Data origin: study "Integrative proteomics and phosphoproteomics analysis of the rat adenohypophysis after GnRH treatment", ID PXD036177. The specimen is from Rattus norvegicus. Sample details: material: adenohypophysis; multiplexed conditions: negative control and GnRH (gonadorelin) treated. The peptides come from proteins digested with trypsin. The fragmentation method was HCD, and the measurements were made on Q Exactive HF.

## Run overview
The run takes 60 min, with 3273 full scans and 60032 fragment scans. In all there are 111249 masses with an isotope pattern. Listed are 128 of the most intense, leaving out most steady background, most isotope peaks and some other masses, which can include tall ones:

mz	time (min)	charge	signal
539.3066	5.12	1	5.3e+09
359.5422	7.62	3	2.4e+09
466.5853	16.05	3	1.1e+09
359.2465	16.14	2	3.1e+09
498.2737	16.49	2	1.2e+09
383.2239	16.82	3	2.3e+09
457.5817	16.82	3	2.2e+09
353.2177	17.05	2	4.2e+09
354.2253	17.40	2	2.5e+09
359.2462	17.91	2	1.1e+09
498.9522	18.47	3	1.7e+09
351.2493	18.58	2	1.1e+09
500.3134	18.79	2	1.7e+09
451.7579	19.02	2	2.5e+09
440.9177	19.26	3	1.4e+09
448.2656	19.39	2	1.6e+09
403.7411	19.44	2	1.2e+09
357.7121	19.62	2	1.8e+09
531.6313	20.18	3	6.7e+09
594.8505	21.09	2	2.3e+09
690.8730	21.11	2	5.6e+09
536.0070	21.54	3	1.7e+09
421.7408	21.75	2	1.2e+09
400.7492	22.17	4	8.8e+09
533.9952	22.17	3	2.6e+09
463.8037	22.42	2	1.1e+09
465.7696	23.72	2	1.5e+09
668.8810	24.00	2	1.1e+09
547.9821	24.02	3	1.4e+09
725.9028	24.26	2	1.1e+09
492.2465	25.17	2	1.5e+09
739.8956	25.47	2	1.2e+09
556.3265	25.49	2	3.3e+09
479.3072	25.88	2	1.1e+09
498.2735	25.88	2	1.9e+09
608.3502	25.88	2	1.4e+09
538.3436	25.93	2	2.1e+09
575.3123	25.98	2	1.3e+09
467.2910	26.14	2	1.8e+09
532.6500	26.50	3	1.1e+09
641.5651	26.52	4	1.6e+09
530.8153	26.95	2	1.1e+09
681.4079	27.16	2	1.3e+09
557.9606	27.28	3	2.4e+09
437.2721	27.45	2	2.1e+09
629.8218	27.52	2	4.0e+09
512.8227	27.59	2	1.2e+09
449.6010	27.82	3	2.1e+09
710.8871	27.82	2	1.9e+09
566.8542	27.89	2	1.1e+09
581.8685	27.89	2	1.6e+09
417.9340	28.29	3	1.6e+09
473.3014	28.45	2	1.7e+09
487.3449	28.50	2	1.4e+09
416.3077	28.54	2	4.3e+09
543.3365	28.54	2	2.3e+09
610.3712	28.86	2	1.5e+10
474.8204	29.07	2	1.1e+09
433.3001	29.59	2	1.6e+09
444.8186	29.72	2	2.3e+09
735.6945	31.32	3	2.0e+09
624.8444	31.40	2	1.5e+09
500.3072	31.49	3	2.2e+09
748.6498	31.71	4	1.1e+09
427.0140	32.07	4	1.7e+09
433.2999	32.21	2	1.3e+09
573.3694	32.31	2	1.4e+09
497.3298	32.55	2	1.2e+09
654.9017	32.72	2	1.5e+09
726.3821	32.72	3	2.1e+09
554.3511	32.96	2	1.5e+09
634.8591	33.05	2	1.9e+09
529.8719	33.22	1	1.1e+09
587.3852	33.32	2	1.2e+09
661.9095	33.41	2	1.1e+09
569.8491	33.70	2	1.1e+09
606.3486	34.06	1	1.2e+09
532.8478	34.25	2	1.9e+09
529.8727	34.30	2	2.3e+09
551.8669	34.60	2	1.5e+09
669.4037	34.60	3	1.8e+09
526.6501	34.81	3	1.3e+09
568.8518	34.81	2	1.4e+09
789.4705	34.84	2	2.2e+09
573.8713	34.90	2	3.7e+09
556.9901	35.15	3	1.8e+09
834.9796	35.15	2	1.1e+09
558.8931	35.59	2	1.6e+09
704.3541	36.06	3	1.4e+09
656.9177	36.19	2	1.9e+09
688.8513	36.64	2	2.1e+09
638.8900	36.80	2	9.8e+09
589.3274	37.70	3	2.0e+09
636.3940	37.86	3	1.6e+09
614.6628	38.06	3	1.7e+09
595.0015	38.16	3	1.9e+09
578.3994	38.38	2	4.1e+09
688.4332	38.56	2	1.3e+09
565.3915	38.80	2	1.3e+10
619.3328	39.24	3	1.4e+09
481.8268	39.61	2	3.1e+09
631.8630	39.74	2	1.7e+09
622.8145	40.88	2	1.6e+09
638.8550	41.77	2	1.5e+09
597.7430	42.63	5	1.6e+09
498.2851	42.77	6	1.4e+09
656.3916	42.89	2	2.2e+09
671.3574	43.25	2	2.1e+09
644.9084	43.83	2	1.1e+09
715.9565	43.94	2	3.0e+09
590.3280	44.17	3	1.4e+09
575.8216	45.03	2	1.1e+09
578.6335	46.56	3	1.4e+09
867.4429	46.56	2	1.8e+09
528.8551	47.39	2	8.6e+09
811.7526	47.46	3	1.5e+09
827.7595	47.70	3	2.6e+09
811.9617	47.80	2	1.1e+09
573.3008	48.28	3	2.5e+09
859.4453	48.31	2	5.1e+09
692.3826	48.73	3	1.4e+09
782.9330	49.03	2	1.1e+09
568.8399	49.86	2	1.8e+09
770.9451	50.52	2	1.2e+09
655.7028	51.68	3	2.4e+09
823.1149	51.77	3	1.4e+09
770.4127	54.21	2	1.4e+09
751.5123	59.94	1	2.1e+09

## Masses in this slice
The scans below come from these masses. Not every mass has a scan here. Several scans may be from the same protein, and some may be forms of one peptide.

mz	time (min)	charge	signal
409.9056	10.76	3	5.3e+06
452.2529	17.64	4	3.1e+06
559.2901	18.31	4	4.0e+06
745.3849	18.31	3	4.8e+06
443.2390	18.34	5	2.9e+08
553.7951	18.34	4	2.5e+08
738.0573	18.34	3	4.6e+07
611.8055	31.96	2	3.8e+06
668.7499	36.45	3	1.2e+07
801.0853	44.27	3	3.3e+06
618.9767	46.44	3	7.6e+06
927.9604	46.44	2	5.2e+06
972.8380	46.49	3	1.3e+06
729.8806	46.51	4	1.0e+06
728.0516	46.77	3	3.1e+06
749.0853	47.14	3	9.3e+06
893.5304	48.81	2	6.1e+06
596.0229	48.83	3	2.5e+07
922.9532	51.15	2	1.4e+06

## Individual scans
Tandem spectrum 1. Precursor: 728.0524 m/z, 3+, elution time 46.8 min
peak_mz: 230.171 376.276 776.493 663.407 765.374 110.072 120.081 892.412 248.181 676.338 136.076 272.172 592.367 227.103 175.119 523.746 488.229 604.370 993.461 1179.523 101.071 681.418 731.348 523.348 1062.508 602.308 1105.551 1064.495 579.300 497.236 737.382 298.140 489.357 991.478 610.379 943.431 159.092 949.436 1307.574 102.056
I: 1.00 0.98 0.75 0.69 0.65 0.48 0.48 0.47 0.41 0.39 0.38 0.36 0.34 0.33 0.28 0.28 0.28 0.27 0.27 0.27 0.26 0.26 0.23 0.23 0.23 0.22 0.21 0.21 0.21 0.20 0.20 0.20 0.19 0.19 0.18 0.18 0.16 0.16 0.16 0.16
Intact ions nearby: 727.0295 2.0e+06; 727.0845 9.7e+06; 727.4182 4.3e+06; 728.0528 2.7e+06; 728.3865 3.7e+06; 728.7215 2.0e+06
Interpreted peaks: nothing assigned
Putative IDs: not identified

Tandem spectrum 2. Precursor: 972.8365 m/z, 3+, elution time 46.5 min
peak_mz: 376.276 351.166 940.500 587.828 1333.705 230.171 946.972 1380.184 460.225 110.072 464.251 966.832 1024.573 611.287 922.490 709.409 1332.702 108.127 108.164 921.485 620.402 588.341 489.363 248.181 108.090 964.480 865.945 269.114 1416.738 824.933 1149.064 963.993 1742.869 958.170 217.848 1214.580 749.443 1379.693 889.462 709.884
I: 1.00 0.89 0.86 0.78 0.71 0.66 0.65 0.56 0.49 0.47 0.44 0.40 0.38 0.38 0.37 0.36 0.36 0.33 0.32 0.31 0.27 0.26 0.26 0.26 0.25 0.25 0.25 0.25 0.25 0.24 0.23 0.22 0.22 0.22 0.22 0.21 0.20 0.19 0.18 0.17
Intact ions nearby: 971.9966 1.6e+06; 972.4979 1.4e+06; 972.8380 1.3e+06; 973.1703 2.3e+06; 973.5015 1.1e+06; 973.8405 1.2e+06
Interpreted peaks:
mz,ion
376.276,y1
587.828,b7(2+)
230.171,cleaved tag
946.972,b13(2+)
460.225,b2
966.832,prec-H2O(3+)
1024.573,y6
620.402,y3
489.363,y2
824.933,b11(2+)
1149.064,b16(2+)
1742.869,y12
1214.580,b17(2+)
749.443,y4
1379.693,y9-H2O
889.462,b12(2+)
709.884,b9(2+)
Putative IDs:
1. (+229.16)-DDQGTAK(+229.16)PFTEEDFQEMIK(+229.16) (99%)
From: MAGUK p55 subfamily member 7 (Mpp7, Q5U2Y3)

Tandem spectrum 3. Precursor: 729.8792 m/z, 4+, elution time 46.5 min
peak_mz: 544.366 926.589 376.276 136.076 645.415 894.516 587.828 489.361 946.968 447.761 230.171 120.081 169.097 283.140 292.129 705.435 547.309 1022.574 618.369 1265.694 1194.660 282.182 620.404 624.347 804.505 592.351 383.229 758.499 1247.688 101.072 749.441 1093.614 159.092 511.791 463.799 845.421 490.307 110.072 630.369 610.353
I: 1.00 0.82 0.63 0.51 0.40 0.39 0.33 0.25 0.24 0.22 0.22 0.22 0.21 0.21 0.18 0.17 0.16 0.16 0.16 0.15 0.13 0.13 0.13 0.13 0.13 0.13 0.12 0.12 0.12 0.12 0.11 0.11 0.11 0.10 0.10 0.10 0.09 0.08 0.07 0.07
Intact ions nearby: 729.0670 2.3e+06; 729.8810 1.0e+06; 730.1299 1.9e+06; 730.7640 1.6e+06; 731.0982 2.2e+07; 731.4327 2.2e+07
The same neutral mass as scan 2, at another charge and at about the same time. The peaks in common include that scan's b7(2+), b13(2+), y1, y2, y3 and y4.
Interpreted peaks:
mz,ion
376.276,y1
587.828,b7(2+)
489.361,y2
946.968,b13(2+)
230.171,cleaved tag
120.081,immonium F
620.404,y3
101.072,immonium Q
749.441,y4
Putative IDs:
1. (+229.16)-DDQGTAK(+229.16)PFTEEDFQEMIK(+229.16) (90%)
From: MAGUK p55 subfamily member 7 (Mpp7, Q5U2Y3)

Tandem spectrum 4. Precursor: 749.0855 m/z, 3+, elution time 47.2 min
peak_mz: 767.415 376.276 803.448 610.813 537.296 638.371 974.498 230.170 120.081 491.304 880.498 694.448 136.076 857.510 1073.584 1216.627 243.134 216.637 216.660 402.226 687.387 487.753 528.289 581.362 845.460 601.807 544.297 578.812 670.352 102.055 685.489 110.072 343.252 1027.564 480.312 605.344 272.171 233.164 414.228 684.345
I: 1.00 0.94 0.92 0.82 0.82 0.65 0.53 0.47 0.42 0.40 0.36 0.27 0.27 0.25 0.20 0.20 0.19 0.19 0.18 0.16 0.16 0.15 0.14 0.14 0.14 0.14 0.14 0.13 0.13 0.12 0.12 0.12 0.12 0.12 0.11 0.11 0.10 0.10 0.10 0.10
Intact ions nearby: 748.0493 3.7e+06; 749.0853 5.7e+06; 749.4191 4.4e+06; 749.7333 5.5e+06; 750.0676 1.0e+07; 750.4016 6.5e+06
Interpreted peaks:
mz,ion
376.276,y1
803.448,y5
974.498,b7
230.170,cleaved tag
491.304,y2
1216.627,b9
402.226,y5(2+)
687.387,b4
845.460,b6
102.055,immonium E
605.344,y3
Putative IDs:
1. (+229.16)-ESQISAEIELLPTNDK(+229.16) (99%)
From: AP-2 complex subunit mu (Ap2m1, P84092)

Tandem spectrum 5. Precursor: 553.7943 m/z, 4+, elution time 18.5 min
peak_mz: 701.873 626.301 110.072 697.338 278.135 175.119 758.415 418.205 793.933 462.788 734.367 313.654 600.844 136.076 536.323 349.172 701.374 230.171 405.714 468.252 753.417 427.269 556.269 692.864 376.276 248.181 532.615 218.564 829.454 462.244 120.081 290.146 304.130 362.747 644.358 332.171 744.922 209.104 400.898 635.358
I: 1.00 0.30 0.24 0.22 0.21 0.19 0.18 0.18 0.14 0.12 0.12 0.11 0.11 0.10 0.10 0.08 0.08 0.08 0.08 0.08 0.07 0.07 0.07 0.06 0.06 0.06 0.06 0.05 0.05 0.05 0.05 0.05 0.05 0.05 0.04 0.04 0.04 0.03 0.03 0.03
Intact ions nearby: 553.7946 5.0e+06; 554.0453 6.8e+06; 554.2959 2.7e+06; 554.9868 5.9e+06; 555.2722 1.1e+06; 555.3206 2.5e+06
Interpreted peaks:
mz,ion
701.873,b8(2+)
626.301,y5
110.072,immonium H
697.338,y6
278.135,y4(2+)
175.119,y1
758.415,b9(2+)
418.205,y3
793.933,b10(2+)
462.788,b4(2+)
313.654,y5(2+)
600.844,b6(2+)
536.323,b5(2+)
349.172,y6(2+)
230.171,cleaved tag
405.714,y7(2+)
468.252,b8(3+)
427.269,b3(2+)
692.864,b8-H2O(2+)
829.454,b11(2+)
120.081,immonium F
290.146,y2
362.747,b2(2+)
644.358,b7(2+)
209.104,int. AH
400.898,b6(3+)
635.358,b7-H2O(2+)
Putative IDs:
1. (+229.16)-K(+229.16)HEAFESDLAAHQDR (99%)
From: Alpha-actinin-4 (Actn4, Q9QXQ0) (or a close relative)

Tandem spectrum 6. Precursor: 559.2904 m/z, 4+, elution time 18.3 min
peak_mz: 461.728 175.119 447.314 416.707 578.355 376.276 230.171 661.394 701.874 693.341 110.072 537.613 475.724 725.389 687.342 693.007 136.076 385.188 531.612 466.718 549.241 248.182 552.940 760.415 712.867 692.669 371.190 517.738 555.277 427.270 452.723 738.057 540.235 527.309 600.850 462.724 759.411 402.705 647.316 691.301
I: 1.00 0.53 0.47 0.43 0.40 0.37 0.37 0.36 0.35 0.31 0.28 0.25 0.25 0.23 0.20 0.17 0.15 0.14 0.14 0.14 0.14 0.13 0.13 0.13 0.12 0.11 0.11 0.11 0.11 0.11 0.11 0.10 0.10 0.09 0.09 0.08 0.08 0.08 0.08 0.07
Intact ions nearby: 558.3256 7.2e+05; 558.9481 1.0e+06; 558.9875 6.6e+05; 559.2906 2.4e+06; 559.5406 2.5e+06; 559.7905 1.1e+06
Interpreted peaks: nothing assigned
Putative IDs: no confident match

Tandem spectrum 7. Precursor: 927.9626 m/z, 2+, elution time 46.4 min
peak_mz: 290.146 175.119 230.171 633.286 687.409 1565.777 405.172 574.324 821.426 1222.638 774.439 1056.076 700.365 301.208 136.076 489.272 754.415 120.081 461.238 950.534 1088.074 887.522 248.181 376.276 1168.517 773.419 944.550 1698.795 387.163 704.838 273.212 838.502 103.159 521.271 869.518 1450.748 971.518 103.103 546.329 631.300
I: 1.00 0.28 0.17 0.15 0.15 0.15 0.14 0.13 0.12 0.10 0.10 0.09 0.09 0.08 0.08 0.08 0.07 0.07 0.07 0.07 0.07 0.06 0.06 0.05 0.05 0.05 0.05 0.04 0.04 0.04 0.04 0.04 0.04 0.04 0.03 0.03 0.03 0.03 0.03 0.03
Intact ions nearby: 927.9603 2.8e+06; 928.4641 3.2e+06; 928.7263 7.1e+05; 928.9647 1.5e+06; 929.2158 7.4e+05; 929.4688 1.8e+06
Interpreted peaks:
mz,ion
290.146,y2
175.119,y1
230.171,cleaved tag
633.286,y5
687.409,b4
1565.777,b12
405.172,y3
574.324,b3
1222.638,b9
774.439,b5
301.208,b1
136.076,immonium Y
461.238,b2
887.522,b6
1168.517,y10
944.550,b7
387.163,y3-H2O
273.212,a1
869.518,b6-H2O
1450.748,b11
546.329,a3
Putative IDs:
1. (+229.16)-AC(+57.02)LISLGYDVEN(+0.98)DR (99%)
From: Alpha-actinin-4 (Actn4, Q9QXQ0)

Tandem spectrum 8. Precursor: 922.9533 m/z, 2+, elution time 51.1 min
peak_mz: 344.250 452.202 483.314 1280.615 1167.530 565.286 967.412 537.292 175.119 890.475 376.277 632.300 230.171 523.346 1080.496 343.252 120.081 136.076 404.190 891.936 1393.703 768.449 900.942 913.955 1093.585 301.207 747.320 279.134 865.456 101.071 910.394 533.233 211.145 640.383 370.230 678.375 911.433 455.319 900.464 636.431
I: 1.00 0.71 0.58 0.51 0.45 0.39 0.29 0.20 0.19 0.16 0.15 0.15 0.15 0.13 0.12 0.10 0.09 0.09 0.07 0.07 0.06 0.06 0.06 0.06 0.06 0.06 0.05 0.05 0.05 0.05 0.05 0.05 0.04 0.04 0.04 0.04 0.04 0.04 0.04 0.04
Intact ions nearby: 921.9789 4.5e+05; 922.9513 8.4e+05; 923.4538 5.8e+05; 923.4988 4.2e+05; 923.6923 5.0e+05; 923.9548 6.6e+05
Interpreted peaks:
mz,ion
452.202,b2
1280.615,y11
1167.530,y10
565.286,b3
967.412,y8
537.292,a3
175.119,y1
632.300,y5
230.171,cleaved tag
1080.496,y9
136.076,immonium Y
404.190,y3
1393.703,y12
913.955,prec-H2O(2+)
301.207,b1
747.320,y6
910.394,y7
533.233,y4
678.375,b4
Putative IDs:
1. (+229.16)-AC(+47.98)LISLGYDVENDR (90%)
From: Alpha-actinin-4 (Actn4, Q9QXQ0)

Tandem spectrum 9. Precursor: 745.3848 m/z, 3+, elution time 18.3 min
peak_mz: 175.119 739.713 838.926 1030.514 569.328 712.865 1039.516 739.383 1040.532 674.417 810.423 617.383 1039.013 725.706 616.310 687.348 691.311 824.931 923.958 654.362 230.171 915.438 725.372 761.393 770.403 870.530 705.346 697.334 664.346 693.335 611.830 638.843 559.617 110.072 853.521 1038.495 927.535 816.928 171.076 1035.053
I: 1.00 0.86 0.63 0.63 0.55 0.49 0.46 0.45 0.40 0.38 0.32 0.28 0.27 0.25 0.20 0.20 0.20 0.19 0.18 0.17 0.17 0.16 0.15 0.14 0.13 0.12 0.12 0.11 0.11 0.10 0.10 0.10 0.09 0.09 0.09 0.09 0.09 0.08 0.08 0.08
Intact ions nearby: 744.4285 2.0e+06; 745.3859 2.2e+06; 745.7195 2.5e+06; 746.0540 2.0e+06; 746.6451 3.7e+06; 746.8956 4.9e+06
Interpreted peaks:
mz,ion
175.119,y1
739.713,prec-NH3(3+)
1030.514,b14(2+)
712.865,b8(2+)
739.383,prec-H2O(3+)
810.423,y7
691.311,y12(2+)
230.171,cleaved tag
697.334,y6
611.830,b6(2+)
110.072,immonium H
853.521,b3
Putative IDs:
1. (+229.16)-K(+229.16)HEAFESDLAAHQDR with a sodium ion in place of a proton (+21.982 Da); the site is not settled (40%)
2. another sequence or form (60%)
From: Alpha-actinin-4 (Actn4, Q9QXQ0) (or a close relative), if the peptide is right

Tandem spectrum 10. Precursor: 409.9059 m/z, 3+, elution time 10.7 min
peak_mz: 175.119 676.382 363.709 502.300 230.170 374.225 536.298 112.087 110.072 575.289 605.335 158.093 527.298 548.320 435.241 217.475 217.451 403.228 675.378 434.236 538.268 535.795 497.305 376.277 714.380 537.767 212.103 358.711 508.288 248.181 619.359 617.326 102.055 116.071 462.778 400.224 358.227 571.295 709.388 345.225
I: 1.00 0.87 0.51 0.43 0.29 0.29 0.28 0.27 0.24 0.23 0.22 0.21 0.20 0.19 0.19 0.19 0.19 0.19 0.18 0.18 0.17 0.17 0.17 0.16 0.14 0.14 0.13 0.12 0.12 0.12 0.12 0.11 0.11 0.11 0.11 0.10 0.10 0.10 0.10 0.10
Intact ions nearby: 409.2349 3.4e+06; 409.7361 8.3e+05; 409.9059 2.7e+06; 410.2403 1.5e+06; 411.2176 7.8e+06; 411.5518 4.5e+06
Interpreted peaks:
mz,ion
175.119,y1
363.709,b4(2+)
502.300,y4
230.170,cleaved tag
112.087,immonium R-NH3
158.093,y1-NH3
527.298,b7(2+)
403.228,y3
497.305,b2-NH3
714.380,y6
617.326,y5
102.055,immonium E
462.778,b6(2+)
358.227,b1
709.388,b4-NH3
Putative IDs:
1. (+229.16)-QRPDVVER (99%)
From: sn-1-specific diacylglycerol lipase ABHD11 (Abhd11, A0A8I6AS56)

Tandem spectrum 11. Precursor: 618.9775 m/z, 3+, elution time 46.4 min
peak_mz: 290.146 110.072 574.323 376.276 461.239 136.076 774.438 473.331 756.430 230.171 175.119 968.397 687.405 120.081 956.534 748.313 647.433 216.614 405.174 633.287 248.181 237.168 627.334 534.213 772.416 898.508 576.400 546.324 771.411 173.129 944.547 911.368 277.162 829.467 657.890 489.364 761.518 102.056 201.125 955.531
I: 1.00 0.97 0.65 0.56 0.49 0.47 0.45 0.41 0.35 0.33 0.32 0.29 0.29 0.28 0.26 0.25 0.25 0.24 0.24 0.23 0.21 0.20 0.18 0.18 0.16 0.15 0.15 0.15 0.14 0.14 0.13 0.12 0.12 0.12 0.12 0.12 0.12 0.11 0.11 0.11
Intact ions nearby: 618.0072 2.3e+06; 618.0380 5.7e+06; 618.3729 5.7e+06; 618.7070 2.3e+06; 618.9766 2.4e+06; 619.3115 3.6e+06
The same neutral mass as scan 7, in a different charge state and at about the same time. Recurring here: that scan's b3, b4, b5, b7, y1, y2, y3 and y5.
Interpreted peaks:
mz,ion
290.146,y2
574.323,b3
461.239,b2
136.076,immonium Y
774.438,b5
756.430,b5-H2O
230.171,cleaved tag
175.119,y1
968.397,y8
687.405,b4
748.313,y6
405.174,y3
633.287,y5
534.213,y4
546.324,a3
173.129,int. IS-CO
944.547,b7
911.368,y7
102.056,immonium E
201.125,int. IS
Putative IDs:
1. (+229.16)-AC(+57.02)LISLGYDVEN(+0.98)DR (99%)
From: Alpha-actinin-4 (Actn4, Q9QXQ0)

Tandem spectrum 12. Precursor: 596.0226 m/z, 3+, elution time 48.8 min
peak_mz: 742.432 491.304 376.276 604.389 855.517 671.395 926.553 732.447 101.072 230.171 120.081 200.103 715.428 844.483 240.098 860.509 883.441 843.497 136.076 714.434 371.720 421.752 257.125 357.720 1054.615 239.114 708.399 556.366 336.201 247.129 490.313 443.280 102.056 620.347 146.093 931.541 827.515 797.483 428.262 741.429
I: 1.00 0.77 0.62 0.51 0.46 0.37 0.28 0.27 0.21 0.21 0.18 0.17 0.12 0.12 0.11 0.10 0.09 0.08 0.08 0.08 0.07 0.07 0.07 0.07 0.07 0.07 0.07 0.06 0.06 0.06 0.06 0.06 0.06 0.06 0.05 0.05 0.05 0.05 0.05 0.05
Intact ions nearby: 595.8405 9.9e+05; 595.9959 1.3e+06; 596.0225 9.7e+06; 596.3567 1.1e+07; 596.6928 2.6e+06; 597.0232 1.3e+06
Interpreted peaks:
mz,ion
742.432,b5
491.304,y2
376.276,y1
604.389,y3
855.517,b6
671.395,b4
926.553,b7
732.447,y4
101.072,immonium Q
230.171,cleaved tag
200.103,int. AQ
715.428,y4-NH3
860.509,y5
714.434,y4-H2O
421.752,y5-H2O(2+)
257.125,int. QQ
357.720,y4-H2O(2+)
1054.615,b8
556.366,b3
443.280,b2
931.541,y6
827.515,a6
Putative IDs:
1. (+229.16)-VNLDALAQQLDK(+229.16) (99%)
From: sn-1-specific diacylglycerol lipase ABHD11 (Abhd11, A0A8I6AS56)

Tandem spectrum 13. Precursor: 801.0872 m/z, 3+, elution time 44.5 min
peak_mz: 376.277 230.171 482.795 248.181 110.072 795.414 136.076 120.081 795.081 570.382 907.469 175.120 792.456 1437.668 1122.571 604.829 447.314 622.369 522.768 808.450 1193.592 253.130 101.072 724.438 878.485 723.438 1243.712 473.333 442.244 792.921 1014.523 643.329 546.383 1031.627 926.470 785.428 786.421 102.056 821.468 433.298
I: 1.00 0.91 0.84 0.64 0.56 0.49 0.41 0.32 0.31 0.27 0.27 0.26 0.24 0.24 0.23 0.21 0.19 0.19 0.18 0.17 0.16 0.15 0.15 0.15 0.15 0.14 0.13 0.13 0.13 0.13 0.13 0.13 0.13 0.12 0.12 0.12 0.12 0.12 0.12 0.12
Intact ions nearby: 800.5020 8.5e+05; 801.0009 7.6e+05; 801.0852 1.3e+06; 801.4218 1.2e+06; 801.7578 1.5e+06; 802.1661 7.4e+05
Interpreted peaks:
mz,ion
376.277,y1
230.171,cleaved tag
482.795,y6(2+)
795.414,prec-NH3(3+)
120.081,immonium F
795.081,prec-H2O(3+)
1437.668,b11
604.829,y8(2+)
1193.592,b9
101.072,immonium Q
442.244,int. RDGL
546.383,y3
102.056,immonium E
Putative IDs:
1. (+229.16)-AGTQIENIDEDFRDGLK(+229.16) and a sodium ion in place of a proton (+21.982 Da), position not fixed by the fragments (25%)
2. another sequence or form (75%)
From: Alpha-actinin-4 (Actn4, Q9QXQ0), if the peptide is right

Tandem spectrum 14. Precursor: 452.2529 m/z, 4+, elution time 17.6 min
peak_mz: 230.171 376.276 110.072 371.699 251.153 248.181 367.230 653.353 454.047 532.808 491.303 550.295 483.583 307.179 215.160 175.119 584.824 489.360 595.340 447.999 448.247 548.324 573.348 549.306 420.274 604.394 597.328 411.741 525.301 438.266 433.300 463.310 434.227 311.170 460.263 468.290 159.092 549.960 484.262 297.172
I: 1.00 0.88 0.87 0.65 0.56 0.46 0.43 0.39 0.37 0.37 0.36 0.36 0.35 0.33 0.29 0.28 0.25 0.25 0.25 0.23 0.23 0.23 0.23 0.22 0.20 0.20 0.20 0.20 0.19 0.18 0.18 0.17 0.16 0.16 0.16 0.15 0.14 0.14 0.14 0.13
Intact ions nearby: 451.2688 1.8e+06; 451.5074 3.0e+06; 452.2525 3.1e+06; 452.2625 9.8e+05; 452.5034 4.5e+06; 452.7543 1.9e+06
Interpreted peaks: nothing assigned
Putative IDs: unassigned

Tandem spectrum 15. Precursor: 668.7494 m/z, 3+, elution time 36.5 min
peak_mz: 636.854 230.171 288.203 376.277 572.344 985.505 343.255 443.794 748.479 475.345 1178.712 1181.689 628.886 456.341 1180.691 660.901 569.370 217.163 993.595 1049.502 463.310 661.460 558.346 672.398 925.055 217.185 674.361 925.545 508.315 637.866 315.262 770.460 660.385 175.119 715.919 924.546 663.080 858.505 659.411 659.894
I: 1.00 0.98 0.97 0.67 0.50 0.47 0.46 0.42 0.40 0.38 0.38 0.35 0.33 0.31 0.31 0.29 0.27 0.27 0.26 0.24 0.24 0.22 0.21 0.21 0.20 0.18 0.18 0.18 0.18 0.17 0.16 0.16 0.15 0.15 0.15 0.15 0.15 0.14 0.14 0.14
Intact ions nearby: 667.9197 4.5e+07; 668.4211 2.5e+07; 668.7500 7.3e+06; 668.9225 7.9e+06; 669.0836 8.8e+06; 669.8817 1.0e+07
Interpreted peaks:
mz,ion
230.171,cleaved tag
376.277,y1
572.344,b6(2+)
443.794,b4(2+)
748.479,y5
475.345,y2
628.886,b7(2+)
672.398,b8(2+)
508.315,b5(2+)
715.919,b9(2+)
663.080,prec-NH3(3+)
Putative IDs:
1. (+229.16)-K(+229.16)LADEQLSSVVK(+229.16) (99%)
From: sn-1-specific diacylglycerol lipase ABHD11 (Abhd11, A0A8I6AS56)

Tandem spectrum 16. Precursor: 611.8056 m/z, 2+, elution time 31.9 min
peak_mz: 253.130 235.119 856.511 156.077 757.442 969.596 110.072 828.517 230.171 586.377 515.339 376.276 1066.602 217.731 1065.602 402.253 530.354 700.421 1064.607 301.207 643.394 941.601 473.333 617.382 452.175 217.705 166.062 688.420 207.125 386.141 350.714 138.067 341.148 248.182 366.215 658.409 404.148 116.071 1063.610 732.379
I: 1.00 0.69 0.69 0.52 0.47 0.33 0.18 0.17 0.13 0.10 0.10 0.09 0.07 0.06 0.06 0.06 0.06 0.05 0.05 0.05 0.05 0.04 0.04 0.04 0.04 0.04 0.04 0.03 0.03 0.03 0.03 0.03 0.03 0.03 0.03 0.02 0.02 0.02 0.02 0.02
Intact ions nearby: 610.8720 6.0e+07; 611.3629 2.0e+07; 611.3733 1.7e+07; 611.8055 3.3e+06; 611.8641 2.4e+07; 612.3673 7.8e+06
Interpreted peaks:
mz,ion
230.171,cleaved tag
376.276,y1
530.354,y3
617.382,y4
688.420,y5
386.141,b3-H2O
404.148,b3
Putative IDs:
1. (+42.01)-METMASPGK(+229.16) (90%)
From: Importin subunit alpha (Kpna6, A0A0G2JZS1)

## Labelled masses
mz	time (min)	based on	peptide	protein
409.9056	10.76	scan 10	(+229.16)-QRPDVVER	Abhd11
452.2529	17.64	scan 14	unassigned	-
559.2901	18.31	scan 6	unassigned	-
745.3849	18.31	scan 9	(+229.16)-K(+229.16)HEAFESDLAAHQDR with a sodium ion in place of a proton (+21.982 Da) (unlocalised) (only a guess)	Actn4 (or a close relative), if the peptide is right
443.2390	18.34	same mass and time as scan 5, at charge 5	(+229.16)-K(+229.16)HEAFESDLAAHQDR	Actn4 (or a close relative)
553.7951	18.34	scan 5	(+229.16)-K(+229.16)HEAFESDLAAHQDR	Actn4 (or a close relative)
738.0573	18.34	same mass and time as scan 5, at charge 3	(+229.16)-K(+229.16)HEAFESDLAAHQDR	Actn4 (or a close relative)
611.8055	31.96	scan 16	(+42.01)-METMASPGK(+229.16)	Kpna6
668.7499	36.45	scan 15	(+229.16)-K(+229.16)LADEQLSSVVK(+229.16)	Abhd11
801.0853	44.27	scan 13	(+229.16)-AGTQIENIDEDFRDGLK(+229.16) and a sodium ion in place of a proton (+21.982 Da), position not fixed by the fragments (only a guess)	Actn4, if the peptide is right
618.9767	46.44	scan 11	(+229.16)-AC(+57.02)LISLGYDVEN(+0.98)DR	Actn4
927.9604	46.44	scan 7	(+229.16)-AC(+57.02)LISLGYDVEN(+0.98)DR	Actn4
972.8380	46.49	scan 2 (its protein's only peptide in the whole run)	(+229.16)-DDQGTAK(+229.16)PFTEEDFQEMIK(+229.16)	Mpp7 (rests on one peptide)
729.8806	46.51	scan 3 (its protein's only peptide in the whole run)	(+229.16)-DDQGTAK(+229.16)PFTEEDFQEMIK(+229.16)	Mpp7 (rests on one peptide)
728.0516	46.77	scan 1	unassigned	-
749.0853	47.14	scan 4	(+229.16)-ESQISAEIELLPTNDK(+229.16)	Ap2m1
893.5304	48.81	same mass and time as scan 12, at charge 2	(+229.16)-VNLDALAQQLDK(+229.16)	Abhd11
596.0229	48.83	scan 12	(+229.16)-VNLDALAQQLDK(+229.16)	Abhd11
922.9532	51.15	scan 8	(+229.16)-AC(+47.98)LISLGYDVENDR	Actn4

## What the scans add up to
- Scans 5, 7, 8 and 11: 2 peptides of Alpha-actinin-4 (Actn4, Q9QXQ0). These scans cover residues 455-469 and 792-805 of its 911 residues. 1 of the peptides could also come from a close relative. Scans 9 and 13 may belong here too.
- Scans 10, 12 and 15: 3 peptides of sn-1-specific diacylglycerol lipase ABHD11 (Abhd11, A0A8I6AS56). These scans cover residues 180-187, 227-238 and 261-272 of its 342 residues.